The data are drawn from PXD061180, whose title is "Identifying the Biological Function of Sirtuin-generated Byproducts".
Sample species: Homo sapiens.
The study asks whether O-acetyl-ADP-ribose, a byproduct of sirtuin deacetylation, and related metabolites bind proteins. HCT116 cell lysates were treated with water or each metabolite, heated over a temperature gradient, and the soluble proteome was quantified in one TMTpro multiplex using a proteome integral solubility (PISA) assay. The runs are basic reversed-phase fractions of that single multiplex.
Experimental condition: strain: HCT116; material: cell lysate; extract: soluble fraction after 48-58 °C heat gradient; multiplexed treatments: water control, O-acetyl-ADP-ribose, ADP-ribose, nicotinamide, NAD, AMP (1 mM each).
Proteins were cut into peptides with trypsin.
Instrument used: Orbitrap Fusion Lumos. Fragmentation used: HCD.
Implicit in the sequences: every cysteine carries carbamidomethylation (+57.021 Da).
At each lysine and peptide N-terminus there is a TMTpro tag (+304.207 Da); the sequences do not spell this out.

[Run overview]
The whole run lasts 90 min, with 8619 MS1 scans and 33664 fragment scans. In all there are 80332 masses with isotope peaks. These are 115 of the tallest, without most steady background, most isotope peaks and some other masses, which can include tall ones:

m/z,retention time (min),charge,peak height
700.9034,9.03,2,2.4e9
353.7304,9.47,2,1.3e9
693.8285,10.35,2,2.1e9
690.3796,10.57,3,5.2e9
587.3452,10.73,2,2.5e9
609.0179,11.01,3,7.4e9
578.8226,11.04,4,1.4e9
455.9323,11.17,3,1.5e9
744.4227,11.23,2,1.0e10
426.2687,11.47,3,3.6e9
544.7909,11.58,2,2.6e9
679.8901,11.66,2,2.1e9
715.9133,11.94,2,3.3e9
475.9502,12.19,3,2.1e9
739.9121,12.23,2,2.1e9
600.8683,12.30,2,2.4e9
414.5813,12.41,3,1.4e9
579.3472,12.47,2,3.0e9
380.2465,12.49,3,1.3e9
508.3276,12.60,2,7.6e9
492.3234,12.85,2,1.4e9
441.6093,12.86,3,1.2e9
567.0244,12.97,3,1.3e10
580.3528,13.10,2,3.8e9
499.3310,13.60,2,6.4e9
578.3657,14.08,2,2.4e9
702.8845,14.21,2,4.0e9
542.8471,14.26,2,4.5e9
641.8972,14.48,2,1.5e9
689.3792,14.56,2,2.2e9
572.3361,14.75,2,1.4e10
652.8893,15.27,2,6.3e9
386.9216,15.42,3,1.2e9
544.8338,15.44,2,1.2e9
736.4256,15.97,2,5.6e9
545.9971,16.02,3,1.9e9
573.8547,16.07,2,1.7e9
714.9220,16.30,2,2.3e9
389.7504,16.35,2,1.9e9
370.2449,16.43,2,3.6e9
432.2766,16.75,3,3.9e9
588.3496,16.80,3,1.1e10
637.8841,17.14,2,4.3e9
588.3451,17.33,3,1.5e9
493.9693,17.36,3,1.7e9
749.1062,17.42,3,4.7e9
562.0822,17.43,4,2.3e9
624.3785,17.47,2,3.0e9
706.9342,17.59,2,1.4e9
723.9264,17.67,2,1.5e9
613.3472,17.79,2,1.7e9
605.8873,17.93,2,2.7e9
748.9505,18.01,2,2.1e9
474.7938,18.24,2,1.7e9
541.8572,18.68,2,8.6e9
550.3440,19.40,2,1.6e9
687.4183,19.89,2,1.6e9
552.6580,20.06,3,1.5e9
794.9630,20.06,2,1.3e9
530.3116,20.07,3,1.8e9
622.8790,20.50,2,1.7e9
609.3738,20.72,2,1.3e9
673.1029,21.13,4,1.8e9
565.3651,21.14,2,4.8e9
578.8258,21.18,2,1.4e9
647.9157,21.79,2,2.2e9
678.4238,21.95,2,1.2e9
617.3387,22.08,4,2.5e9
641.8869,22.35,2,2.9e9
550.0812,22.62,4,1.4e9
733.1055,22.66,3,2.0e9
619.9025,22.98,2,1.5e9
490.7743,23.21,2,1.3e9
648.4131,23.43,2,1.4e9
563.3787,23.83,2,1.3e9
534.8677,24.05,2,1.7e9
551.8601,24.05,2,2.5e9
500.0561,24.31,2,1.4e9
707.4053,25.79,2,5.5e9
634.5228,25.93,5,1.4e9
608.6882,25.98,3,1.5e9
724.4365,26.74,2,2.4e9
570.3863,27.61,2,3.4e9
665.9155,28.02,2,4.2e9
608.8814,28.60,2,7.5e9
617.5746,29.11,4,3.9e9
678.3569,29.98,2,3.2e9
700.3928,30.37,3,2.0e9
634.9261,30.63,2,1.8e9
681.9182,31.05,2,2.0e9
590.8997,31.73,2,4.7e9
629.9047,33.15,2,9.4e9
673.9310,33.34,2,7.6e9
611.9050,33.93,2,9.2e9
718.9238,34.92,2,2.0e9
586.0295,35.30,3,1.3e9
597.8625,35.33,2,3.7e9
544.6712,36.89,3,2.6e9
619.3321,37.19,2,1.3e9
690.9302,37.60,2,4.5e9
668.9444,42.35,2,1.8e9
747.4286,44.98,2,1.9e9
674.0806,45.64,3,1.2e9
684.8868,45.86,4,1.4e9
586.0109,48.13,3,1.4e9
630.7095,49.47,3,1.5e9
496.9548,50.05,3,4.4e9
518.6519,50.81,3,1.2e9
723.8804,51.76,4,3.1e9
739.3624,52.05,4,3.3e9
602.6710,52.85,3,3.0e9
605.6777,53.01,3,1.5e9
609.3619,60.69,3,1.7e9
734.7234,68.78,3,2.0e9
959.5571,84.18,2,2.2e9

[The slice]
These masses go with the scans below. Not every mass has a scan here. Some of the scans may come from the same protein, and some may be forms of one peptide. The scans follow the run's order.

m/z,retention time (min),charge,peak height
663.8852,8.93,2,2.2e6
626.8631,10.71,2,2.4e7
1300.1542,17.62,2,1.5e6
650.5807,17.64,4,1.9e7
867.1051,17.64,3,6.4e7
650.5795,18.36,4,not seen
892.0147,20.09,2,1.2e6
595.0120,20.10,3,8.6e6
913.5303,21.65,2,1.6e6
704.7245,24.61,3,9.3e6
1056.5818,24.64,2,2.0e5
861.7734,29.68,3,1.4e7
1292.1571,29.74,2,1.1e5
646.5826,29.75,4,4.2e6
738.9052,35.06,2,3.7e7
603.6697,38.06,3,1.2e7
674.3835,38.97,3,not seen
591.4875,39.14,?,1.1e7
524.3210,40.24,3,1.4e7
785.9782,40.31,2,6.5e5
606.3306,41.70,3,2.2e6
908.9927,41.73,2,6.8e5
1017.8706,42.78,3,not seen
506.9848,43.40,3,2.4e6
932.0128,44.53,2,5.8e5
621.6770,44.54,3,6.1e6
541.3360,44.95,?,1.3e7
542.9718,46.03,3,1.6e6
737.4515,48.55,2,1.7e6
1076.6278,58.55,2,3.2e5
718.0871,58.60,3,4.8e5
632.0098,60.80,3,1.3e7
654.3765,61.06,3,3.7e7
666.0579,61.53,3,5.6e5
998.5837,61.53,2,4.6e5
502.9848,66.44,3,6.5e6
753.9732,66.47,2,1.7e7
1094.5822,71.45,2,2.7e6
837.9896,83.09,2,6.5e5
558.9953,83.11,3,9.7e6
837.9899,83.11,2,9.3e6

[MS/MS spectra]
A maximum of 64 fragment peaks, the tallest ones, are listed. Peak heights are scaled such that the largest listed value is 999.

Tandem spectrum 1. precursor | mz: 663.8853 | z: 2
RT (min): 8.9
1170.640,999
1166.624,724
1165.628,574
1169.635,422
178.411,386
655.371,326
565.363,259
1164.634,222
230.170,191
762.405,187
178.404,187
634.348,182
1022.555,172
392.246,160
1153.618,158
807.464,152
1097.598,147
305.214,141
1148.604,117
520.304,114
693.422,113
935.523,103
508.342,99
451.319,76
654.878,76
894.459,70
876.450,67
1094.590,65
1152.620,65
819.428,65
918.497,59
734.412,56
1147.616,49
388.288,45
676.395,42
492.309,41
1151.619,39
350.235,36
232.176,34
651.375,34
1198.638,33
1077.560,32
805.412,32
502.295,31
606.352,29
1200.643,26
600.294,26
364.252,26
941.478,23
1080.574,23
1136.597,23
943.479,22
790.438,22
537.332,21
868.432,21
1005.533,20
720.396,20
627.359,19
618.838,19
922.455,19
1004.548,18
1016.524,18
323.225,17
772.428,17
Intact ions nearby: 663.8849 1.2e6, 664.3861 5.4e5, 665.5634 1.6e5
Assignment: SQNQGGK (0.99)
From: Glutathione S-transferase P (GSTP1, P09211)
What each peak is:
m/z 305.214: intact tag
m/z 364.252: a1
m/z 392.246: b1
m/z 451.319: y1
m/z 492.309: a2
m/z 502.295: b2-H2O
m/z 508.342: y2
m/z 520.304: b2
m/z 565.363: y3
m/z 606.352: a3
m/z 634.348: b3
m/z 654.878: precursor-H2O^2+
m/z 655.371: precursor-NH3^2+
m/z 676.395: y4-NH3
m/z 693.422: y4
m/z 734.412: a4
m/z 762.405: b4
m/z 790.438: y5-NH3
m/z 807.464: y5
m/z 819.428: b5
m/z 876.450: b6
m/z 918.497: y6-NH3
m/z 935.523: y6

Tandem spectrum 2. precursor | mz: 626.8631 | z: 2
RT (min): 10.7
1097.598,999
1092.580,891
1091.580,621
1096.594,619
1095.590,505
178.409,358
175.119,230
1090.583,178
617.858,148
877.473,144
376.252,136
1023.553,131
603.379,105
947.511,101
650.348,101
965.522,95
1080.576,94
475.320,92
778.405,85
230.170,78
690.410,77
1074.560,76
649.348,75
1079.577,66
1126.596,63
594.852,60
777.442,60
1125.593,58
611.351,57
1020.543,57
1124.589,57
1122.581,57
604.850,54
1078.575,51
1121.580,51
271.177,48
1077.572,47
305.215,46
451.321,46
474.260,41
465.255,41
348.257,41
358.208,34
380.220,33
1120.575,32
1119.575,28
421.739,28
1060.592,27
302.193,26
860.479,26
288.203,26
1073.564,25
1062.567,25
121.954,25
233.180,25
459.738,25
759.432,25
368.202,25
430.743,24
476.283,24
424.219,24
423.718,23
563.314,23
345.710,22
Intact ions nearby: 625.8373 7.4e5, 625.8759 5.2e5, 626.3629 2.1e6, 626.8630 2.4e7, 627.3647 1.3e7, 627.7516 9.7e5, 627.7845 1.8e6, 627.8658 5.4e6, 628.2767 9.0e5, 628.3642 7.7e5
Assignment: AVQSSTSIR (0.99)
From: Cullin-4A (CUL4A, Q13619)
What each peak is:
m/z 175.119: y1
m/z 271.177: y2-NH3
m/z 288.203: y2
m/z 305.215: intact tag
m/z 348.257: a1
m/z 358.208: y3-NH3
m/z 376.252: b1
m/z 475.320: b2
m/z 476.283: y4
m/z 563.314: y5
m/z 603.379: b3
m/z 617.858: precursor-H2O^2+
m/z 650.348: y6
m/z 690.410: b4
m/z 759.432: b5-H2O
m/z 777.442: b5
m/z 778.405: y7
m/z 860.479: b6-H2O
m/z 877.473: y8
m/z 947.511: b7-H2O
m/z 965.522: b7
m/z 1060.592: b8-H2O

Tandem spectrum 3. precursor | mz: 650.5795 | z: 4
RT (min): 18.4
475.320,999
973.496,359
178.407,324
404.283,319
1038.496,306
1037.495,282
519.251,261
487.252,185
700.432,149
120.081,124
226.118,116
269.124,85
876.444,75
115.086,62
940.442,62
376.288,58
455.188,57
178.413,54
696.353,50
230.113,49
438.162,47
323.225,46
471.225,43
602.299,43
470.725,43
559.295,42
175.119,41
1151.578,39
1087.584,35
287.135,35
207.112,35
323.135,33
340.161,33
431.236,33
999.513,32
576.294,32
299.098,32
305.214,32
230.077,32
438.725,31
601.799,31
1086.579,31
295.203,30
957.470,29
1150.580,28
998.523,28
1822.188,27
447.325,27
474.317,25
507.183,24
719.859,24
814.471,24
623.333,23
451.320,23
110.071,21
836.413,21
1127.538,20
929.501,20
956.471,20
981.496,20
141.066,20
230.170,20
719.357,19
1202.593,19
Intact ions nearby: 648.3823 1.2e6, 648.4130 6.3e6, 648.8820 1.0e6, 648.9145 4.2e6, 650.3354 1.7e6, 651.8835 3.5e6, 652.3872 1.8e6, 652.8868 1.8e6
Assignment: VAPQNDSFGTQLPPM[Oxidation]HQQQR (0.99)
From: a variant or close relative of Far upstream element-binding protein 1 (FUBP1, Q96AE4)
What each peak is:
m/z 110.071: imm(H)
m/z 120.081: imm(F)
m/z 175.119: y1
m/z 226.118: PQ internal
m/z 230.077: ND internal
m/z 230.113: TQ internal
m/z 269.124: GTQ-H2O internal
m/z 287.135: GTQ internal
m/z 305.214: intact tag
m/z 340.161: PQN internal
m/z 376.288: a1
m/z 404.283: b1
m/z 431.236: y3
m/z 438.725: y7-CH4SO^2+
m/z 447.325: a2
m/z 455.188: PQND internal
m/z 470.725: y7^2+
m/z 471.225: y7^2+ isotope
m/z 475.320: b2
m/z 487.252: y8-CH4SO^2+
m/z 519.251: y8^2+
m/z 559.295: y4
m/z 696.353: y5
m/z 700.432: b4
m/z 814.471: b5
m/z 876.444: y7-CH4SO
m/z 929.501: b6
m/z 940.442: y7
m/z 973.496: y8-CH4SO
m/z 998.523: b7-H2O
m/z 999.513: b7-NH3
m/z 1037.495: y8
m/z 1038.496: y8 isotope
m/z 1086.579: y9-CH4SO
m/z 1087.584: y9-CH4SO isotope
m/z 1150.580: y9
m/z 1151.578: y9 isotope

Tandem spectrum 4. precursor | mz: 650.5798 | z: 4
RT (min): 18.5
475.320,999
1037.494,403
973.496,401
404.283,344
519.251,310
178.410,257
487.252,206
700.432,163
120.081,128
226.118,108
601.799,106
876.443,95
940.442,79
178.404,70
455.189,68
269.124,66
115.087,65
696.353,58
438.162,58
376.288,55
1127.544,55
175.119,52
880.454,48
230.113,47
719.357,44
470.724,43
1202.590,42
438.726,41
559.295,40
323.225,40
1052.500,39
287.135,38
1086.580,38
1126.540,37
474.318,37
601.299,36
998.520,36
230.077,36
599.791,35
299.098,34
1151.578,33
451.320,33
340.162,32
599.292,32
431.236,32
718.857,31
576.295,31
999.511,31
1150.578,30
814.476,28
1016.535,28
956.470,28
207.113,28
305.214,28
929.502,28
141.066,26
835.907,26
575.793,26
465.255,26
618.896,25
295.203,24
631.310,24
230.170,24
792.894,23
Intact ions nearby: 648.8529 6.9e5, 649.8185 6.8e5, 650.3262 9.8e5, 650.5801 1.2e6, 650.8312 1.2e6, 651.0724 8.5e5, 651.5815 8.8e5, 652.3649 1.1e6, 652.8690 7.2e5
The same precursor as scan 3 and at about the same time. The peaks in common include scan 3's y3, y4, y5, y7, y7^2+, y8, y8^2+ and y9.
Assignment: VAPQNDSFGTQLPPM[Oxidation]HQQQR (0.99)
From: a variant or close relative of Far upstream element-binding protein 1 (FUBP1, Q96AE4)
What each peak is:
m/z 120.081: imm(F)
m/z 175.119: y1
m/z 226.118: PQ internal
m/z 230.077: ND internal
m/z 230.113: TQ internal
m/z 269.124: GTQ-H2O internal
m/z 287.135: GTQ internal
m/z 305.214: intact tag
m/z 340.162: PQN internal
m/z 376.288: a1
m/z 404.283: b1
m/z 431.236: y3
m/z 438.726: y7-CH4SO^2+
m/z 455.189: PQND internal
m/z 470.724: y7^2+
m/z 475.320: b2
m/z 487.252: y8-CH4SO^2+
m/z 519.251: y8^2+
m/z 559.295: y4
m/z 575.793: y9^2+
m/z 576.295: y9^2+ isotope
m/z 631.310: y10-NH3^2+
m/z 696.353: y5
m/z 700.432: b4
m/z 718.857: y12^2+
m/z 719.357: y12^2+ isotope
m/z 814.476: b5
m/z 835.907: y14^2+
m/z 876.443: y7-CH4SO
m/z 929.502: b6
m/z 940.442: y7
m/z 973.496: y8-CH4SO
m/z 998.520: b7-H2O
m/z 999.511: b7-NH3
m/z 1016.535: b7
m/z 1037.494: y8
m/z 1086.580: y9-CH4SO
m/z 1150.578: y9
m/z 1151.578: y9 isotope

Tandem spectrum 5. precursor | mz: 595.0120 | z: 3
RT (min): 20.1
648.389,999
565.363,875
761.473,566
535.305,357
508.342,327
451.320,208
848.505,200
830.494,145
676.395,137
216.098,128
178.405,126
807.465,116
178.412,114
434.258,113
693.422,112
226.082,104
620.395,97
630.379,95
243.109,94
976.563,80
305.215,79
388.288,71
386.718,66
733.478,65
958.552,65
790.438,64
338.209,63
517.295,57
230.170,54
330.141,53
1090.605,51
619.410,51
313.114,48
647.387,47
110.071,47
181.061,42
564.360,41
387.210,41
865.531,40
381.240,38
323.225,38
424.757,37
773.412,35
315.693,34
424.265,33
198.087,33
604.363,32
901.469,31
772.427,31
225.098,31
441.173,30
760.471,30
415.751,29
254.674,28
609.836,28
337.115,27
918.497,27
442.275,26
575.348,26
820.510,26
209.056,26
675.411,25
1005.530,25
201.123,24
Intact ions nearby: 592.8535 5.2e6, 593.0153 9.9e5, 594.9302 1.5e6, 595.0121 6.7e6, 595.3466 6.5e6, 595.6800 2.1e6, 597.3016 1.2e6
Against scan 1, the neutral mass is about 456.26 Da heavier. The peaks in common include that scan's y1, y2, y3, y4 and y5. Moved by the same mass: that scan's b1 to 848.505 (b5 here), b2 to 976.563 (b6 here), b3 to 1090.605 (b7 here).
Assignment: ETLLSQNQGGK (0.99)
From: Glutathione S-transferase P (GSTP1, P09211)
What each peak is:
m/z 198.087: SQ-H2O internal
m/z 201.123: LS internal
m/z 216.098: SQ internal
m/z 243.109: QN internal
m/z 254.674: y2^2+
m/z 305.215: intact tag
m/z 330.141: SQN internal
m/z 434.258: b1
m/z 451.320: y1
m/z 508.342: y2
m/z 517.295: b2-H2O
m/z 535.305: b2
m/z 565.363: y3
m/z 620.395: a3
m/z 630.379: b3-H2O
m/z 648.389: b3
m/z 675.411: y4-H2O
m/z 676.395: y4-NH3
m/z 693.422: y4
m/z 733.478: a4
m/z 761.473: b4
m/z 790.438: y5-NH3
m/z 807.465: y5
m/z 820.510: a5
m/z 830.494: b5-H2O
m/z 848.505: b5
m/z 918.497: y6-NH3
m/z 958.552: b6-H2O
m/z 976.563: b6
m/z 1005.530: y7-NH3
m/z 1090.605: b7

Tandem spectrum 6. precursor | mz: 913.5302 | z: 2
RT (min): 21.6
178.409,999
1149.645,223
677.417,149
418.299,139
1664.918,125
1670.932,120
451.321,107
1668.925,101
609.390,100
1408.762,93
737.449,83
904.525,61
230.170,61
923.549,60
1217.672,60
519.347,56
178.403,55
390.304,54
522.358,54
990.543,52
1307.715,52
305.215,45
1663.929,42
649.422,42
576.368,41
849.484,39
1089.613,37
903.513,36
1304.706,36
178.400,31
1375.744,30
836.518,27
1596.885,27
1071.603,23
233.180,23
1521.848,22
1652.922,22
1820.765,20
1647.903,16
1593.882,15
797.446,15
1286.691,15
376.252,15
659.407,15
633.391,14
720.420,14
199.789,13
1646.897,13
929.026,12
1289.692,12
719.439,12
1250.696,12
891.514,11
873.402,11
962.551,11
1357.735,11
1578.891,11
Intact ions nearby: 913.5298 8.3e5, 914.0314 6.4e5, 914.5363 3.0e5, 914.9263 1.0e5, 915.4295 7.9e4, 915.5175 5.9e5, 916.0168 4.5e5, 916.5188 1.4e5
Assignment: LTGTPESVQSAK (0.99)
From: Far upstream element-binding protein 1 (FUBP1, Q96AE4)
What each peak is:
m/z 305.215: intact tag
m/z 390.304: a1
m/z 418.299: b1
m/z 451.321: y1
m/z 519.347: b2
m/z 522.358: y2
m/z 576.368: b3
m/z 609.390: y3
m/z 649.422: a4
m/z 659.407: b4-H2O
m/z 677.417: b4
m/z 719.439: y4-H2O
m/z 720.420: y4-NH3
m/z 737.449: y4
m/z 836.518: y5
m/z 903.513: b6
m/z 904.525: precursor-H2O^2+
m/z 923.549: y6
m/z 962.551: a7
m/z 990.543: b7
m/z 1071.603: b8-H2O
m/z 1089.613: b8
m/z 1149.645: y8
m/z 1217.672: b9
m/z 1250.696: y9
m/z 1286.691: b10-H2O
m/z 1304.706: b10
m/z 1307.715: y10
m/z 1357.735: b11-H2O
m/z 1375.744: b11
m/z 1408.762: y11

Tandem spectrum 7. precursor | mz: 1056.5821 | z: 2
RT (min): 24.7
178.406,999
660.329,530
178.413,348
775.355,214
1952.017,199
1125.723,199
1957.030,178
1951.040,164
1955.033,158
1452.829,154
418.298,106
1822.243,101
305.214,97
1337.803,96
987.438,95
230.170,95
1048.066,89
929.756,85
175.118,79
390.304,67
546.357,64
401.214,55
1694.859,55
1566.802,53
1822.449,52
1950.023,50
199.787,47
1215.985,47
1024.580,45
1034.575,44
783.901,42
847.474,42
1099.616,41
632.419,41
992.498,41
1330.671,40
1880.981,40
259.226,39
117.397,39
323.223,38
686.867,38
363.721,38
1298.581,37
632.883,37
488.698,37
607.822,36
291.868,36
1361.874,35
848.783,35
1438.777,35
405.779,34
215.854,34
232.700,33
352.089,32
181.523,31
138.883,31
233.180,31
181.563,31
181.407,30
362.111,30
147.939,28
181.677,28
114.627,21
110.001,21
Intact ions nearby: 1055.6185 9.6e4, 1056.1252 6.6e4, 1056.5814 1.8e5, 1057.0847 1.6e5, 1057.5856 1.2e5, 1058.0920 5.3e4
Assignment: IQFKPDDGTTPER (0.99)
From: Far upstream element-binding protein 1 (FUBP1, Q96AE4)
What each peak is:
m/z 175.118: y1
m/z 305.214: intact tag
m/z 390.304: a1
m/z 401.214: y3
m/z 418.298: b1
m/z 546.357: b2
m/z 660.329: y6
m/z 775.355: y7
m/z 783.901: y11^2+
m/z 847.474: b10-H2O^2+
m/z 987.438: y9
m/z 1048.066: precursor-NH3^2+
m/z 1125.723: b4
m/z 1337.803: b6
m/z 1452.829: b7
m/z 1566.802: y11
m/z 1694.859: y12

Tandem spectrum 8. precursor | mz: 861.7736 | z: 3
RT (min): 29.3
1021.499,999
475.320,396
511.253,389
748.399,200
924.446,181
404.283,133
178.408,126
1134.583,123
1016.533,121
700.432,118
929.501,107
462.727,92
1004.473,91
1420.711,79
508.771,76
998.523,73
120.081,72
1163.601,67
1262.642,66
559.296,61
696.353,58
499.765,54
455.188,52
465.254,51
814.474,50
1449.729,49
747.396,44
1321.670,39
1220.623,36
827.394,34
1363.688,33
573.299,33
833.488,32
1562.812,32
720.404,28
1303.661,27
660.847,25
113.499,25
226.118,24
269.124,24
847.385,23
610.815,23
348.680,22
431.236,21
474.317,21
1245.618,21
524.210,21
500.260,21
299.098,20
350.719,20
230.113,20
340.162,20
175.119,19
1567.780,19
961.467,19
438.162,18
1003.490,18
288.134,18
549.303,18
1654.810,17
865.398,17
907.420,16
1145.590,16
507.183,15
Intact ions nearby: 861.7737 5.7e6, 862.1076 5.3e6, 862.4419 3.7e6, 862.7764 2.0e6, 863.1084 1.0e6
Against scan 3, the neutral mass is about 15.99 Da lighter. Recurring here: that scan's b2, b4, b5, b6, y1, y3, y4 and y5. Moved by the same mass, divided by the ion's charge: that scan's y7 to 924.446, y7^2+ to 462.727, y8 to 1021.499, y8^2+ to 511.253, y9 to 1134.583.
Assignment: VAPQNDSFGTQLPPMHQQQR (0.99)
From: a variant or close relative of Far upstream element-binding protein 1 (FUBP1, Q96AE4)
What each peak is:
m/z 120.081: imm(F)
m/z 175.119: y1
m/z 226.118: PQ internal
m/z 230.113: TQ internal
m/z 340.162: PQN internal
m/z 348.680: y5^2+
m/z 404.283: b1
m/z 431.236: y3
m/z 455.188: PQND internal
m/z 462.727: y7^2+
m/z 475.320: b2
m/z 511.253: y8^2+
m/z 559.296: y4
m/z 696.353: y5
m/z 700.432: b4
m/z 814.474: b5
m/z 827.394: y6
m/z 907.420: y7-NH3
m/z 924.446: y7
m/z 929.501: b6
m/z 998.523: b7-H2O
m/z 1004.473: y8-NH3
m/z 1016.533: b7
m/z 1021.499: y8
m/z 1134.583: y9
m/z 1145.590: b8-H2O
m/z 1163.601: b8
m/z 1220.623: b9
m/z 1245.618: y10-NH3
m/z 1262.642: y10
m/z 1303.661: b10-H2O
m/z 1321.670: b10
m/z 1363.688: y11
m/z 1420.711: y12
m/z 1449.729: b11
m/z 1562.812: b12
m/z 1567.780: y13
m/z 1654.810: y14

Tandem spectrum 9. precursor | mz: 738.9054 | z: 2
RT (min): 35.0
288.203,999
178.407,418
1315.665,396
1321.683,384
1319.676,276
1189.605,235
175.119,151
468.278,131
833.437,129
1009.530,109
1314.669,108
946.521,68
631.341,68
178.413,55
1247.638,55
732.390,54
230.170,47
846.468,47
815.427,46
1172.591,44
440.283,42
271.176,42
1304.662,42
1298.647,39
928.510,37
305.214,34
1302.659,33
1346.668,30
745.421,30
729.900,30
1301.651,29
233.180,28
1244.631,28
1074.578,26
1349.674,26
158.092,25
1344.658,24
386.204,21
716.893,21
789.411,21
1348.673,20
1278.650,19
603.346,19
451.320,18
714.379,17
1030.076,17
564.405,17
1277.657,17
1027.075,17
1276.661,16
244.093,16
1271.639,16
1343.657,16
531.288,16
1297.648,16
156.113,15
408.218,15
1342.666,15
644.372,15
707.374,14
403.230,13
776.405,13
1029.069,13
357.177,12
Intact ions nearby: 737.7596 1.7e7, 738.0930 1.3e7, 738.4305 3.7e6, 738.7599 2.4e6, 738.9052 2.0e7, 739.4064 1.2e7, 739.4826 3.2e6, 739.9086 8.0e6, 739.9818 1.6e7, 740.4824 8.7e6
Assignment: YYTTIQDLR (0.99)
From: Keratin, type I cytoskeletal 19 (KRT19, P08727) (or a close relative)
What each peak is:
m/z 158.092: y1-NH3
m/z 175.119: y1
m/z 244.093: QD internal
m/z 271.176: y2-NH3
m/z 288.203: y2
m/z 305.214: intact tag
m/z 357.177: IQD internal
m/z 386.204: y3-NH3
m/z 403.230: y3
m/z 440.283: a1
m/z 468.278: b1
m/z 531.288: y4
m/z 603.346: a2
m/z 631.341: b2
m/z 644.372: y5
m/z 714.379: b3-H2O
m/z 729.900: precursor-H2O^2+
m/z 732.390: b3
m/z 745.421: y6
m/z 815.427: b4-H2O
m/z 833.437: b4
m/z 846.468: y7
m/z 928.510: b5-H2O
m/z 946.521: b5
m/z 1009.530: y8
m/z 1074.578: b6
m/z 1189.605: b7

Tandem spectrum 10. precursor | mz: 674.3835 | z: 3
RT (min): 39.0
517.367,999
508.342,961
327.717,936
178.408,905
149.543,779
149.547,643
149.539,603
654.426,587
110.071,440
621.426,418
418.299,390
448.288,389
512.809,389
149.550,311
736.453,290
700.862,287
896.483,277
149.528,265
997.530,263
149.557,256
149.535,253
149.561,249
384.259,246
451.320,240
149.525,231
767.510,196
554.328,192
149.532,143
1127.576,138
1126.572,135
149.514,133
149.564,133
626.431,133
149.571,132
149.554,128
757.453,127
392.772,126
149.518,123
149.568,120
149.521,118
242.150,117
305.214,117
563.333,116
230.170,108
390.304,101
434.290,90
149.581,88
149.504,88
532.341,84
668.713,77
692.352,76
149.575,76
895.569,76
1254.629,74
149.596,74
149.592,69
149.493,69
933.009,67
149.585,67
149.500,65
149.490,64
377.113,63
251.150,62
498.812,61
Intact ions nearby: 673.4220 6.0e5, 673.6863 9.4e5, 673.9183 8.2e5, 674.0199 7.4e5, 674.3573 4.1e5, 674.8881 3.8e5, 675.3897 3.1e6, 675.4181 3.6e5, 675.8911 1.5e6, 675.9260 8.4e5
Assignment: IVHLQETCDLGK (0.99)
From: Neurolysin, mitochondrial (NLN, Q9BYT8)
What each peak is:
m/z 110.071: imm(H)
m/z 242.150: LQ internal
m/z 251.150: HL internal
m/z 305.214: intact tag
m/z 327.717: b3^2+
m/z 377.113: TCD internal
m/z 384.259: b4^2+
m/z 390.304: a1
m/z 418.299: b1
m/z 434.290: y1-NH3
m/z 448.288: b5^2+
m/z 451.320: y1
m/z 508.342: y2
m/z 512.809: b6^2+
m/z 517.367: b2
m/z 554.328: b7-H2O^2+
m/z 563.333: b7^2+
m/z 621.426: y3
m/z 626.431: a3
m/z 654.426: b3
m/z 668.713: precursor-NH3^3+
m/z 692.352: b9-NH3^2+
m/z 700.862: b9^2+
m/z 736.453: y4
m/z 767.510: b4
m/z 895.569: b5
m/z 896.483: y5
m/z 997.530: y6
m/z 1126.572: y7
m/z 1127.576: y7 isotope
m/z 1254.629: y8

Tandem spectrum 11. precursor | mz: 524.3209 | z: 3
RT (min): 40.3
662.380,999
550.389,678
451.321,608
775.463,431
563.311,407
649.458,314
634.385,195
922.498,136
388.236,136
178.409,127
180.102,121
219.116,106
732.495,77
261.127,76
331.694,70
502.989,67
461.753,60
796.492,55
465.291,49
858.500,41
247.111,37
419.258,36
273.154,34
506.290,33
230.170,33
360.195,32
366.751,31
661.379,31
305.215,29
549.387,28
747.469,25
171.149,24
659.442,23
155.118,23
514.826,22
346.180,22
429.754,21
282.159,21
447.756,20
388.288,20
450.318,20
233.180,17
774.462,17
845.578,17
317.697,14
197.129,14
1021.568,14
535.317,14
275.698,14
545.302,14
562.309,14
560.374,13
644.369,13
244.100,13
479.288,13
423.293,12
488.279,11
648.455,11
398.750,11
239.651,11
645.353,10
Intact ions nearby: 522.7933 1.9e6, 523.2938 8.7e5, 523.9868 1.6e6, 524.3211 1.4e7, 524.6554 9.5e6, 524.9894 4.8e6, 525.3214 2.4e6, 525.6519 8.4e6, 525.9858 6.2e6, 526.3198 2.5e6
Assignment: NSGVLM[Oxidation]VVK (0.99)
From: COX assembly mitochondrial protein homolog (CMC1, Q7Z7K0)
What each peak is:
m/z 219.116: M[Oxidation]V-CO internal
m/z 247.111: M[Oxidation]V internal
m/z 261.127: LM[Oxidation] internal
m/z 275.698: y2^2+
m/z 305.215: intact tag
m/z 346.180: M[Oxidation]VV internal
m/z 360.195: VLM[Oxidation] internal
m/z 366.751: y4-CH4SO^2+
m/z 398.750: y4^2+
m/z 419.258: b1
m/z 451.321: y1
m/z 488.279: b2-H2O
m/z 502.989: precursor-CH4SO^3+
m/z 506.290: b2
m/z 535.317: a3
m/z 545.302: b3-H2O
m/z 550.389: y2
m/z 563.311: b3
m/z 634.385: a4
m/z 644.369: b4-H2O
m/z 645.353: b4-NH3
m/z 649.458: y3
m/z 662.380: b4
m/z 732.495: y4-CH4SO
m/z 747.469: a5
m/z 775.463: b5
m/z 796.492: y4
m/z 845.578: y5-CH4SO
m/z 858.500: b6-CH4SO
m/z 922.498: b6
m/z 1021.568: b7

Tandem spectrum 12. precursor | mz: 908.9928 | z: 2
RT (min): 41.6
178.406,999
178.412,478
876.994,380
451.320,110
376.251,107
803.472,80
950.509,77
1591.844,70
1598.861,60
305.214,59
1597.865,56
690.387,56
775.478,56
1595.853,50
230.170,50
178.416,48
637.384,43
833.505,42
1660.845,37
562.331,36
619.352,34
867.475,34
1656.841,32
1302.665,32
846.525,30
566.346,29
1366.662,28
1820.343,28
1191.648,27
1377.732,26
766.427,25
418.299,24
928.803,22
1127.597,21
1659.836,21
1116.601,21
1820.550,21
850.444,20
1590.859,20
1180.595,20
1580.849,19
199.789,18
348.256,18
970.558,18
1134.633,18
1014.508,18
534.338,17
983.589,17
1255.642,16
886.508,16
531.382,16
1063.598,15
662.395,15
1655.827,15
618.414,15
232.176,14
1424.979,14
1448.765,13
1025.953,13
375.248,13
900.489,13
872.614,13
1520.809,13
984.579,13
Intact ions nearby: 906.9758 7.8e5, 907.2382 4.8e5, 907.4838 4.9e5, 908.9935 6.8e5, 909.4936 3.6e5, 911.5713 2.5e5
Assignment: AWGAIM[Oxidation]TEADK (0.99)
From: Protein kinase C and casein kinase substrate in neurons protein 1 (PACSIN1, Q9BY11)
What each peak is:
m/z 305.214: intact tag
m/z 348.256: a1
m/z 376.251: b1
m/z 451.320: y1
m/z 534.338: a2
m/z 562.331: b2
m/z 566.346: y2
m/z 619.352: b3
m/z 637.384: y3
m/z 662.395: a4
m/z 690.387: b4
m/z 766.427: y4
m/z 775.478: a5
m/z 803.472: b5
m/z 850.444: y5-NH3
m/z 867.475: y5
m/z 876.994: precursor-CH4SO^2+
m/z 886.508: b6-CH4SO
m/z 950.509: b6
m/z 1014.508: y6
m/z 1063.598: y7-CH4SO
m/z 1116.601: b8-CH4SO
m/z 1127.597: y7
m/z 1134.633: y8-CH4SO
m/z 1180.595: b8
m/z 1191.648: y9-CH4SO
m/z 1255.642: y9
m/z 1302.665: b10-CH4SO
m/z 1366.662: b10
m/z 1377.732: y10-CH4SO
Another precursor seems to contribute: VLTLDHPDAVK (2+, m/z 908.55): b3 618.414, y5 833.505, b5 846.525, y6 970.558, b6 983.589

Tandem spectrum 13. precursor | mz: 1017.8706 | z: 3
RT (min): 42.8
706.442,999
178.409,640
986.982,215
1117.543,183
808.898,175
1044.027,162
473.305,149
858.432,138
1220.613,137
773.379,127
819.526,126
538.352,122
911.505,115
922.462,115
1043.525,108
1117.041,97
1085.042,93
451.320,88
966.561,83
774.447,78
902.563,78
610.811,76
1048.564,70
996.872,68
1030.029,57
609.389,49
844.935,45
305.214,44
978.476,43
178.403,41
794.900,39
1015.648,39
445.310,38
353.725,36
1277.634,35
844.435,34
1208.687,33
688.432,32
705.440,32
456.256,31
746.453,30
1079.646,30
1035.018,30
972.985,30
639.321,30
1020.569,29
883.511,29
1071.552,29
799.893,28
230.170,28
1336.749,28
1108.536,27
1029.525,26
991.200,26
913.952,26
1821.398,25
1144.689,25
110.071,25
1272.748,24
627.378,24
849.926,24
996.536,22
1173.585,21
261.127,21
Assignment: PAPGFHHGDGPGNAVQEIM[Oxidation]IPASK (0.99)
From: Far upstream element-binding protein 1 (FUBP1, Q96AE4)
What each peak is:
m/z 110.071: imm(H)
m/z 261.127: IM[Oxidation] internal
m/z 305.214: intact tag
m/z 353.725: y4^2+
m/z 445.310: a2
m/z 451.320: y1
m/z 456.256: b6^2+
m/z 473.305: b2
m/z 538.352: y2
m/z 609.389: y3
m/z 610.811: b9^2+
m/z 627.378: b4
m/z 639.321: b10^2+
m/z 688.432: y4-H2O
m/z 706.442: y4
m/z 746.453: a5
m/z 773.379: b13^2+
m/z 774.447: b5
m/z 799.893: b14-H2O^2+
m/z 808.898: b14^2+
m/z 819.526: y5
m/z 849.926: b15-NH3^2+
m/z 858.432: b15^2+
m/z 883.511: a6
m/z 902.563: y6-CH4SO
m/z 911.505: b6
m/z 913.952: b16-NH3^2+
m/z 922.462: b16^2+
m/z 966.561: y6
m/z 978.476: b17-NH3^2+
m/z 986.982: b17^2+
m/z 996.536: precursor-CH4SO^3+
m/z 996.872: precursor-CH4SO^3+ isotope
m/z 1015.648: y7-CH4SO
m/z 1020.569: a7
m/z 1035.018: b18-NH3^2+
m/z 1043.525: b18^2+
m/z 1044.027: b18^2+ isotope
m/z 1048.564: b7
m/z 1079.646: y7
m/z 1108.536: b19-NH3^2+
m/z 1117.041: b19^2+
m/z 1117.543: b19^2+ isotope
m/z 1144.689: y8-CH4SO
m/z 1173.585: b20^2+
m/z 1208.687: y8
m/z 1220.613: b9
m/z 1272.748: y9-CH4SO
m/z 1277.634: b10
m/z 1336.749: y9

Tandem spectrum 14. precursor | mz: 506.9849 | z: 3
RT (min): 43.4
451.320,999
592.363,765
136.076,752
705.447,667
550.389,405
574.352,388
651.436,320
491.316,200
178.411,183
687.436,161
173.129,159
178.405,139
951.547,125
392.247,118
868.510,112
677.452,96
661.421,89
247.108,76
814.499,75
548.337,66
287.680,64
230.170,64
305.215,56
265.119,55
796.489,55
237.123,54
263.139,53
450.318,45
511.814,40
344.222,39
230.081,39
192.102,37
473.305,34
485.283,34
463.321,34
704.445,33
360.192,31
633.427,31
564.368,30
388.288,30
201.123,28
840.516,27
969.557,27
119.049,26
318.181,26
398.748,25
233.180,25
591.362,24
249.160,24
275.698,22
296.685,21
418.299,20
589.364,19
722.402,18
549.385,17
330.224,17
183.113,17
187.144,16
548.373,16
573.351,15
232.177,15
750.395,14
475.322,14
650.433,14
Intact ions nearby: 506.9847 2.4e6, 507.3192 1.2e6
Assignment: SVTLYTVK (0.99)
From: Neurolysin, mitochondrial (NLN, Q9BYT8)
What each peak is:
m/z 136.076: imm(Y)
m/z 173.129: VT-CO internal
m/z 183.113: VT-H2O internal
m/z 201.123: VT internal
m/z 237.123: YT-CO internal
m/z 247.108: YT-H2O internal
m/z 265.119: YT internal
m/z 275.698: y2^2+
m/z 305.215: intact tag
m/z 392.247: b1
m/z 398.748: y4-H2O^2+
m/z 451.320: y1
m/z 463.321: a2
m/z 473.305: b2-H2O
m/z 491.316: b2
m/z 550.389: y2
m/z 564.368: a3
m/z 574.352: b3-H2O
m/z 592.363: b3
m/z 633.427: y3-H2O
m/z 651.436: y3
m/z 677.452: a4
m/z 687.436: b4-H2O
m/z 705.447: b4
m/z 796.489: y4-H2O
m/z 814.499: y4
m/z 840.516: a5
m/z 868.510: b5
m/z 951.547: b6-H2O
m/z 969.557: b6

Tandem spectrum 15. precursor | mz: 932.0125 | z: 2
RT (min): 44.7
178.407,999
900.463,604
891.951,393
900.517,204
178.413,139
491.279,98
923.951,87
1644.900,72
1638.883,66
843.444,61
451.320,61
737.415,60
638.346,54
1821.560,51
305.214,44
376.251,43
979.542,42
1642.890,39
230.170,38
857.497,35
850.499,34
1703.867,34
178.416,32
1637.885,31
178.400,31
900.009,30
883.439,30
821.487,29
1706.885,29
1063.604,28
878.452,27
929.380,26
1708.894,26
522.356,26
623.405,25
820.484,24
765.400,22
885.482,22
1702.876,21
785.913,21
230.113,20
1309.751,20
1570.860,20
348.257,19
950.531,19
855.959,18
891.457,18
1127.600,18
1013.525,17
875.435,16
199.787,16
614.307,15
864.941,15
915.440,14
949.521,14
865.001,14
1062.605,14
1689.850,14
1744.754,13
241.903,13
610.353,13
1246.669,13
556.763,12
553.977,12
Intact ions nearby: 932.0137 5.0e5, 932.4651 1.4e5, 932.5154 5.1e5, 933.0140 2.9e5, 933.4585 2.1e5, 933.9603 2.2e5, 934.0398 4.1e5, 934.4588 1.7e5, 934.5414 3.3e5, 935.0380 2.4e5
Assignment: ADFVLEM[Oxidation]NTAK (0.90)
From: Neurolysin, mitochondrial (NLN, Q9BYT8)
What each peak is:
m/z 305.214: intact tag
m/z 348.257: a1
m/z 376.251: b1
m/z 451.320: y1
m/z 491.279: b2
m/z 522.356: y2
m/z 610.353: a3
m/z 623.405: y3
m/z 638.346: b3
m/z 737.415: b4
m/z 820.484: y5-CH4SO
m/z 850.499: b5
m/z 900.009: precursor-CH4SO^2+
m/z 949.521: y6-CH4SO
m/z 979.542: b6
m/z 1013.525: y6
m/z 1062.605: y7-CH4SO

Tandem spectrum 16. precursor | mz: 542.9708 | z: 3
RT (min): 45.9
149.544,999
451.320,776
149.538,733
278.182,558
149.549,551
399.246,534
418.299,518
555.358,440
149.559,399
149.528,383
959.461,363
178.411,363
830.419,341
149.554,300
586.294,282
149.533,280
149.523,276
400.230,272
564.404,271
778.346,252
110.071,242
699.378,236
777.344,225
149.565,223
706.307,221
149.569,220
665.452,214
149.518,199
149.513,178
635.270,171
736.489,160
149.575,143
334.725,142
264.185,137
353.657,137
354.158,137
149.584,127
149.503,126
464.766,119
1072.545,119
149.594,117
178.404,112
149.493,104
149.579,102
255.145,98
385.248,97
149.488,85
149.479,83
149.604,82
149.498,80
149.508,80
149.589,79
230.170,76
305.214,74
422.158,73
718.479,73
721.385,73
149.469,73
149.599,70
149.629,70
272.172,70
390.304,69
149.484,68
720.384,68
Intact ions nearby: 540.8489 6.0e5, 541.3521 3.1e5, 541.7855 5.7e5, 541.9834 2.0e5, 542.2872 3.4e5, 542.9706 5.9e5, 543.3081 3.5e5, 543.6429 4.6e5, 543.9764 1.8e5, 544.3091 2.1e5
Assignment: LHLEMLADQPR (0.99)
From: Protein arginine N-methyltransferase 2 (PRMT2, P55345)
What each peak is:
m/z 110.071: imm(H)
m/z 255.145: y2-NH3
m/z 272.172: y2
m/z 278.182: b2^2+
m/z 305.214: intact tag
m/z 334.725: b3^2+
m/z 390.304: a1
m/z 399.246: b4^2+
m/z 400.230: y3
m/z 418.299: b1
m/z 464.766: b5^2+
m/z 555.358: b2
m/z 586.294: y5
m/z 699.378: y6
m/z 830.419: y7
m/z 959.461: y8
m/z 1072.545: y9

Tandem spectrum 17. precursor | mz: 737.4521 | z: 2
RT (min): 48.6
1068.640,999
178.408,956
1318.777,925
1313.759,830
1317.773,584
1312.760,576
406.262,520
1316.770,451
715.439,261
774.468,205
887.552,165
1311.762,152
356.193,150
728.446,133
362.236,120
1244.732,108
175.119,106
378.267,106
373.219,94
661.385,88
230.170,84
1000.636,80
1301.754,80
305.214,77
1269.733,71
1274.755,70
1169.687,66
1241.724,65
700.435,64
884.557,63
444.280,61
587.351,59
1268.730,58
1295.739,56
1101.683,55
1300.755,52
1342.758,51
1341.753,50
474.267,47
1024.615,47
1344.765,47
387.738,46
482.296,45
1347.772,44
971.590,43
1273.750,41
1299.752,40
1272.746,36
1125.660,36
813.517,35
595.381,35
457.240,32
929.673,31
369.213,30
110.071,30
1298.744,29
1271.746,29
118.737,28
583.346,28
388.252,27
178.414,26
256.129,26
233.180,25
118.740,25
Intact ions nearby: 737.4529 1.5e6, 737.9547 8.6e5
Assignment: TPSALILTPTR (0.99)
From: Probable ATP-dependent RNA helicase DDX59 (DDX59, Q5T1V6)
What each peak is:
m/z 175.119: y1
m/z 256.129: PSA internal
m/z 305.214: intact tag
m/z 356.193: y3-NH3
m/z 369.213: PSAL internal
m/z 373.219: y3
m/z 378.267: a1
m/z 406.262: b1
m/z 457.240: y4-NH3
m/z 474.267: y4
m/z 482.296: PSALI internal
m/z 587.351: y5
m/z 595.381: PSALIL internal
m/z 661.385: b4
m/z 700.435: y6
m/z 728.446: precursor-H2O^2+
m/z 774.468: b5
m/z 813.517: y7
m/z 884.557: y8
m/z 887.552: b6
m/z 971.590: y9
m/z 1000.636: b7
m/z 1068.640: y10
m/z 1101.683: b8

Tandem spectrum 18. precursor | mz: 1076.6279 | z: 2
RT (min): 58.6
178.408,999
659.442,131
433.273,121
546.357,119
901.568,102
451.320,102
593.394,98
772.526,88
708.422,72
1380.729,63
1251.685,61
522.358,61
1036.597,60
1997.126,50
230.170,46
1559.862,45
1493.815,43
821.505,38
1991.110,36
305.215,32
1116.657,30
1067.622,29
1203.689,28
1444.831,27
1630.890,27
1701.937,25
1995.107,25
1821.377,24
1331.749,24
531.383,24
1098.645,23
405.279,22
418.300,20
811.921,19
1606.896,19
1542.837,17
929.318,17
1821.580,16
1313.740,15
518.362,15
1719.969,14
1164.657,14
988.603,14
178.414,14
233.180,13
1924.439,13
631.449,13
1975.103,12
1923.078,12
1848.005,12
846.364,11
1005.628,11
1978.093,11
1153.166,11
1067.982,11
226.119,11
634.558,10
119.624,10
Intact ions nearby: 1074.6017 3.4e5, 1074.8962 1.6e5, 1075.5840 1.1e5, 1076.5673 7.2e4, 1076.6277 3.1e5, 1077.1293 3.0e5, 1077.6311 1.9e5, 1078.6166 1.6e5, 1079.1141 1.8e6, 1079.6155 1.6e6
Assignment: QLLLESQSQLDAAK (0.99)
From: Ribosome-binding protein 1 (RRBP1, Q9P2E9)
What each peak is:
m/z 305.215: intact tag
m/z 405.279: a1
m/z 433.273: b1
m/z 451.320: y1
m/z 518.362: a2
m/z 522.358: y2
m/z 546.357: b2
m/z 593.394: y3
m/z 631.449: a3
m/z 659.442: b3
m/z 708.422: y4
m/z 772.526: b4
m/z 821.505: y5
m/z 901.568: b5
m/z 988.603: b6
m/z 1036.597: y7
m/z 1067.622: precursor-H2O^2+
m/z 1098.645: b7-H2O
m/z 1116.657: b7
m/z 1164.657: y8
m/z 1203.689: b8
m/z 1251.685: y9
m/z 1313.740: b9-H2O
m/z 1331.749: b9
m/z 1380.729: y10
m/z 1444.831: b10
m/z 1493.815: y11
m/z 1542.837: b11-NH3
m/z 1559.862: b11
m/z 1606.896: y12
m/z 1630.890: b12
m/z 1701.937: b13
m/z 1719.969: y13

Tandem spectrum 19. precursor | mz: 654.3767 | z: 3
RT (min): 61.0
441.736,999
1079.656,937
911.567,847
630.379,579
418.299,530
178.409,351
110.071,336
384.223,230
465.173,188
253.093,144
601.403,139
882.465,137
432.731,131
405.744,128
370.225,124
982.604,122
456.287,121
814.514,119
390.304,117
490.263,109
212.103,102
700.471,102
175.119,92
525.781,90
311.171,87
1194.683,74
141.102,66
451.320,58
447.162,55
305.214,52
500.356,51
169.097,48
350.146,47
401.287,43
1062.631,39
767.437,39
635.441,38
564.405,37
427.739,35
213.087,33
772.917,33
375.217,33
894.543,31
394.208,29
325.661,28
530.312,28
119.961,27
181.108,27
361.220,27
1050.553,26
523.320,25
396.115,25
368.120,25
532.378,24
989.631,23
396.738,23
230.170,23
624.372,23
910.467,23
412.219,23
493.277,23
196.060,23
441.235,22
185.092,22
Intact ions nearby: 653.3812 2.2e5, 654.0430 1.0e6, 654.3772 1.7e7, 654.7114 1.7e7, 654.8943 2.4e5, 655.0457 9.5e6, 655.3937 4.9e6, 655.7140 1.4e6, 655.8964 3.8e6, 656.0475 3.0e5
Assignment: IPDHDPAPNVTVLLR (0.99)
From: Ribosome-binding protein 1 (RRBP1, Q9P2E9)
What each peak is:
m/z 110.071: imm(H)
m/z 141.102: PA-CO internal
m/z 169.097: PA internal
m/z 175.119: y1
m/z 185.092: PD-CO internal
m/z 212.103: PN internal
m/z 213.087: PD internal
m/z 253.093: DH internal
m/z 305.214: intact tag
m/z 311.171: PNV internal
m/z 350.146: PDH internal
m/z 368.120: DHD internal
m/z 375.217: b4-H2O^2+
m/z 384.223: b4^2+
m/z 390.304: a1
m/z 401.287: y3
m/z 412.219: PNVT internal
m/z 418.299: b1
m/z 432.731: b5-H2O^2+
m/z 441.736: b5^2+
m/z 456.287: y8^2+
m/z 465.173: PDHD internal
m/z 490.263: b6^2+
m/z 500.356: y4
m/z 525.781: b7^2+
m/z 601.403: y5
m/z 624.372: PNVTVL internal
m/z 630.379: b3
m/z 700.471: y6
m/z 767.437: b4
m/z 814.514: y7
m/z 882.465: b5
m/z 894.543: y8-NH3
m/z 911.567: y8
m/z 982.604: y9
m/z 1050.553: b7
m/z 1062.631: y10-NH3
m/z 1079.656: y10
m/z 1194.683: y11

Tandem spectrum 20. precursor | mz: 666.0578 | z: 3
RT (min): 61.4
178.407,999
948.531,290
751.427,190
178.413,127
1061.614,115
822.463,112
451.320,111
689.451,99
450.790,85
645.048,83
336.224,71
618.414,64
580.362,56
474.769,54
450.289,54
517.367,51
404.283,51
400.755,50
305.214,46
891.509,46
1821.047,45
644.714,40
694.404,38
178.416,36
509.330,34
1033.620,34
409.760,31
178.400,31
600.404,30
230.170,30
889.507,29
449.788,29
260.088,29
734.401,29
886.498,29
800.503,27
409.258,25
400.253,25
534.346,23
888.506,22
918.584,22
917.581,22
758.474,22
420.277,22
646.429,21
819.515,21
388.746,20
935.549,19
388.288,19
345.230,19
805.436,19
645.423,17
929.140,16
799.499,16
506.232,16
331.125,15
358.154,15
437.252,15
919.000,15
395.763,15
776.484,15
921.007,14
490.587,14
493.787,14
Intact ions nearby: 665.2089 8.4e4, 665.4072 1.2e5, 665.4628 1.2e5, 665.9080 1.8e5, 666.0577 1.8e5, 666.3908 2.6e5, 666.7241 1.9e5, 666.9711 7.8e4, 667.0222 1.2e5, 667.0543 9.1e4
Assignment: VLTASDGLLAGNEK (0.99)
From: Keratin, type I cytoskeletal 19 (KRT19, P08727) (or a close relative)
What each peak is:
m/z 260.088: SDG internal
m/z 305.214: intact tag
m/z 331.125: ASDG internal
m/z 404.283: b1
m/z 451.320: y1
m/z 517.367: b2
m/z 580.362: y2
m/z 600.404: b3-H2O
m/z 618.414: b3
m/z 689.451: b4
m/z 694.404: y3
m/z 734.401: y4-NH3
m/z 751.427: y4
m/z 758.474: b5-H2O
m/z 776.484: b5
m/z 805.436: y5-NH3
m/z 822.463: y5
m/z 891.509: b6
m/z 935.549: y6
m/z 948.531: b7
m/z 1033.620: a8
m/z 1061.614: b8

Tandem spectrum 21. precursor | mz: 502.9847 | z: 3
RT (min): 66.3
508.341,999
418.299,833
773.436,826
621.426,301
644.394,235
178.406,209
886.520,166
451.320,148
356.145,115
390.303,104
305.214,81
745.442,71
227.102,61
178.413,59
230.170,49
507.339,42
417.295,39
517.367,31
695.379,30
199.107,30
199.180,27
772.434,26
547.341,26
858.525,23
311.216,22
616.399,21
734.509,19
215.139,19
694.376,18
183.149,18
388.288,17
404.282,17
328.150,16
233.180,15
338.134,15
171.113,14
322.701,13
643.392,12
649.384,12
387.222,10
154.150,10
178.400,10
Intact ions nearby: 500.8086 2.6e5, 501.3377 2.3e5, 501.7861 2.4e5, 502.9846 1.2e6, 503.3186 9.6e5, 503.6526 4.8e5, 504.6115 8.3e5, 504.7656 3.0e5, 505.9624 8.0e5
Assignment: IPEEILGK (0.99)
From: Dual specificity mitogen-activated protein kinase kinase 2 (MAP2K2, P36507) (or a close relative)
What each peak is:
m/z 171.113: LG internal
m/z 199.107: PE-CO internal
m/z 227.102: PE internal
m/z 305.214: intact tag
m/z 311.216: y3^2+
m/z 338.134: PEE-H2O internal
m/z 356.145: PEE internal
m/z 390.303: a1
m/z 418.299: b1
m/z 451.320: y1
m/z 508.341: y2
m/z 616.399: a3
m/z 621.426: y3
m/z 644.394: b3
m/z 734.509: y4
m/z 745.442: a4
m/z 773.436: b4
m/z 858.525: a5
m/z 886.520: b5

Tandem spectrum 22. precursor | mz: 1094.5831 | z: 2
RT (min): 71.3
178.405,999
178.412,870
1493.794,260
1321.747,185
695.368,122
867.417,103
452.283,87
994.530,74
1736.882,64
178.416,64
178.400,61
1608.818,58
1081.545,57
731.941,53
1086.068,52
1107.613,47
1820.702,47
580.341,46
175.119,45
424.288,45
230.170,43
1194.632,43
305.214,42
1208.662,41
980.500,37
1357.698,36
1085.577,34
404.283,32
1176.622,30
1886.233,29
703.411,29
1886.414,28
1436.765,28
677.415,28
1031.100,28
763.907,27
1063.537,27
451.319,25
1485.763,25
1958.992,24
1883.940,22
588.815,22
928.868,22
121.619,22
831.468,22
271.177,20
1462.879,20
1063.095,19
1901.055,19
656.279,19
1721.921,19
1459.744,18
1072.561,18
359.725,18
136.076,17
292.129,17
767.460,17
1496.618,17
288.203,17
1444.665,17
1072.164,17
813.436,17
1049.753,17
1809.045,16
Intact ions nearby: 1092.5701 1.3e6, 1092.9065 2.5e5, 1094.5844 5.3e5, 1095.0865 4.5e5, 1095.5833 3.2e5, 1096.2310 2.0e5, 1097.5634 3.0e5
Assignment: FQDGDLTLYQSNTILR (0.99)
From: Glutathione S-transferase P (GSTP1, P09211)
What each peak is:
m/z 136.076: imm(Y)
m/z 175.119: y1
m/z 271.177: y2-NH3
m/z 288.203: y2
m/z 305.214: intact tag
m/z 424.288: a1
m/z 452.283: b1
m/z 580.341: b2
m/z 695.368: b3
m/z 703.411: y6
m/z 831.468: y7
m/z 867.417: b5
m/z 980.500: b6
m/z 994.530: y8
m/z 1063.537: b7-H2O
m/z 1081.545: b7
m/z 1085.577: precursor-H2O^2+
m/z 1086.068: precursor-NH3^2+
m/z 1107.613: y9
m/z 1176.622: b8-H2O
m/z 1194.632: b8
m/z 1208.662: y10
m/z 1321.747: y11
m/z 1357.698: b9
m/z 1436.765: y12
m/z 1485.763: b10
m/z 1493.794: y13
m/z 1608.818: y14
m/z 1736.882: y15
m/z 1883.940: b14-NH3

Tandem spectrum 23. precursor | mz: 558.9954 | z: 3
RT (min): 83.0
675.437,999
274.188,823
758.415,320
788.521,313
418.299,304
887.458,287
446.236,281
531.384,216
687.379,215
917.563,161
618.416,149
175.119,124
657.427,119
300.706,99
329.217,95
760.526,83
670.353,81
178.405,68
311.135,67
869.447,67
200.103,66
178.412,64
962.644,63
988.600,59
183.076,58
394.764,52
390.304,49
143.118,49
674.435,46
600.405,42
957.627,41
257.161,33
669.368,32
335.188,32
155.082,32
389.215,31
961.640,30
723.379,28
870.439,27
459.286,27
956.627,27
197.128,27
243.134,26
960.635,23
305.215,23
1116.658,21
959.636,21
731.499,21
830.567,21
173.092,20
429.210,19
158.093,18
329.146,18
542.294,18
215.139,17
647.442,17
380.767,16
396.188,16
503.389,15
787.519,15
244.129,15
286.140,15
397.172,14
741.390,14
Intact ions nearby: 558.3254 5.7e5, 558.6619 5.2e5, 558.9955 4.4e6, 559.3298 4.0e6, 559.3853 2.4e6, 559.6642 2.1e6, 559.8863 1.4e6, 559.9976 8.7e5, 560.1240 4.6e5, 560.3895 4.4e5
Assignment: LISGIEAQLGDVR (0.99)
From: Keratin, type I cytoskeletal 19 (KRT19, P08727) (or a close relative)
What each peak is:
m/z 158.093: y1-NH3
m/z 175.119: y1
m/z 200.103: AQ internal
m/z 215.139: IE-CO internal
m/z 243.134: IE internal
m/z 257.161: y2-NH3
m/z 274.188: y2
m/z 286.140: LGD internal
m/z 305.215: intact tag
m/z 311.135: EAQ-H2O internal
m/z 329.146: EAQ internal
m/z 335.188: y6-H2O^2+
m/z 389.215: y3
m/z 390.304: a1
m/z 418.299: b1
m/z 429.210: y4-NH3
m/z 446.236: y4
m/z 503.389: a2
m/z 531.384: b2
m/z 542.294: y5-NH3
m/z 600.405: b3-H2O
m/z 618.416: b3
m/z 647.442: a4
m/z 657.427: b4-H2O
m/z 669.368: y6-H2O
m/z 670.353: y6-NH3
m/z 675.437: b4
m/z 687.379: y6
m/z 741.390: y7-NH3
m/z 758.415: y7
m/z 760.526: a5
m/z 788.521: b5
m/z 869.447: y8-H2O
m/z 870.439: y8-NH3
m/z 887.458: y8
m/z 917.563: b6
m/z 988.600: b7
m/z 1116.658: b8

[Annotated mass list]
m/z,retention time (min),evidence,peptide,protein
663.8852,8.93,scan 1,SQNQGGK,GSTP1
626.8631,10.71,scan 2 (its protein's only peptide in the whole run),AVQSSTSIR,CUL4A (rests on one peptide)
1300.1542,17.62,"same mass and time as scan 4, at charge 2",VAPQNDSFGTQLPPM[Oxidation]HQQQR,a variant or close relative of FUBP1
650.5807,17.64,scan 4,VAPQNDSFGTQLPPM[Oxidation]HQQQR,a variant or close relative of FUBP1
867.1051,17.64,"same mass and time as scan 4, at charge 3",VAPQNDSFGTQLPPM[Oxidation]HQQQR,a variant or close relative of FUBP1
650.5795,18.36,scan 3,VAPQNDSFGTQLPPM[Oxidation]HQQQR,a variant or close relative of FUBP1
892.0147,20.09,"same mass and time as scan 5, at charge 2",ETLLSQNQGGK,GSTP1
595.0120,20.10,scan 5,ETLLSQNQGGK,GSTP1
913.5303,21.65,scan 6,LTGTPESVQSAK,FUBP1
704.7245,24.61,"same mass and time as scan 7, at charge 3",IQFKPDDGTTPER,FUBP1
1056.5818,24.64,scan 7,IQFKPDDGTTPER,FUBP1
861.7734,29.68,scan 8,VAPQNDSFGTQLPPMHQQQR,a variant or close relative of FUBP1
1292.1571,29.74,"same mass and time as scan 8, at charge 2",VAPQNDSFGTQLPPMHQQQR,a variant or close relative of FUBP1
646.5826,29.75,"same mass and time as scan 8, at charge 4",VAPQNDSFGTQLPPMHQQQR,a variant or close relative of FUBP1
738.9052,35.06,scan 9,YYTTIQDLR,KRT19 (or a close relative)
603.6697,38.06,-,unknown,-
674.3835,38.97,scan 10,IVHLQETCDLGK,NLN
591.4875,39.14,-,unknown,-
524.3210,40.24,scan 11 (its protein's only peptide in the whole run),NSGVLM[Oxidation]VVK,CMC1 (rests on one peptide)
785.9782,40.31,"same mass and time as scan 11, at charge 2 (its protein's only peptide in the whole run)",NSGVLM[Oxidation]VVK,CMC1 (rests on one peptide)
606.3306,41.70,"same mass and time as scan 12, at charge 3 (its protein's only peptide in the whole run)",AWGAIM[Oxidation]TEADK,PACSIN1 (rests on one peptide)
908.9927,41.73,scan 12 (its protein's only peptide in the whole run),AWGAIM[Oxidation]TEADK,PACSIN1 (rests on one peptide)
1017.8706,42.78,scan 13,PAPGFHHGDGPGNAVQEIM[Oxidation]IPASK,FUBP1
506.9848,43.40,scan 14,SVTLYTVK,NLN
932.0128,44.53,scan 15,ADFVLEM[Oxidation]NTAK,NLN
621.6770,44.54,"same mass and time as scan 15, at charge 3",ADFVLEM[Oxidation]NTAK,NLN
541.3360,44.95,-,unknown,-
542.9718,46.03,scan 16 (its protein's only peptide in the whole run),LHLEMLADQPR,PRMT2 (rests on one peptide)
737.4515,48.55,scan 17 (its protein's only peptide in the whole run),TPSALILTPTR,DDX59 (rests on one peptide)
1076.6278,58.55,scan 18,QLLLESQSQLDAAK,RRBP1
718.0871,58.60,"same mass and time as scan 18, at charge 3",QLLLESQSQLDAAK,RRBP1
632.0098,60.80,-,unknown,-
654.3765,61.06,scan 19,IPDHDPAPNVTVLLR,RRBP1
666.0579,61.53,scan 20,VLTASDGLLAGNEK,KRT19 (or a close relative)
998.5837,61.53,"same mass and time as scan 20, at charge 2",VLTASDGLLAGNEK,KRT19 (or a close relative)
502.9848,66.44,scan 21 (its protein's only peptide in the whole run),IPEEILGK,MAP2K2 (or a close relative) (rests on one peptide)
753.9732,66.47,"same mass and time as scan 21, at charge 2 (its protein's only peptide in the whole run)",IPEEILGK,MAP2K2 (or a close relative) (rests on one peptide)
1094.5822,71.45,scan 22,FQDGDLTLYQSNTILR,GSTP1
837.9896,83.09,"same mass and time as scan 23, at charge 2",LISGIEAQLGDVR,KRT19 (or a close relative)
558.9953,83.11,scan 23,LISGIEAQLGDVR,KRT19 (or a close relative)
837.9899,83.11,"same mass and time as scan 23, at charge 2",LISGIEAQLGDVR,KRT19 (or a close relative)

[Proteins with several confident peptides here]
- Scans 1, 5 and 22: 3 peptides of Glutathione S-transferase P (GSTP1, P09211). These scans cover residues 56-71 and 131-141 of its 210 residues.
- Scans 3, 4, 6, 7, 8 and 13: 4 peptides of Far upstream element-binding protein 1 (FUBP1, Q96AE4) or of its close relatives.
- Scans 9, 20 and 23: 3 peptides of Keratin, type I cytoskeletal 19 (KRT19, P08727). These scans cover residues 68-81, 130-138 and 341-353 of its 400 residues.
- Scans 10, 14 and 15: 3 peptides of Neurolysin, mitochondrial (NLN, Q9BYT8). These scans cover residues 146-157, 300-310 and 417-424 of its 704 residues.
- Scans 18 and 19: 2 peptides of Ribosome-binding protein 1 (RRBP1, Q9P2E9). These scans cover residues 83-97 and 1228-1241 of its 1410 residues.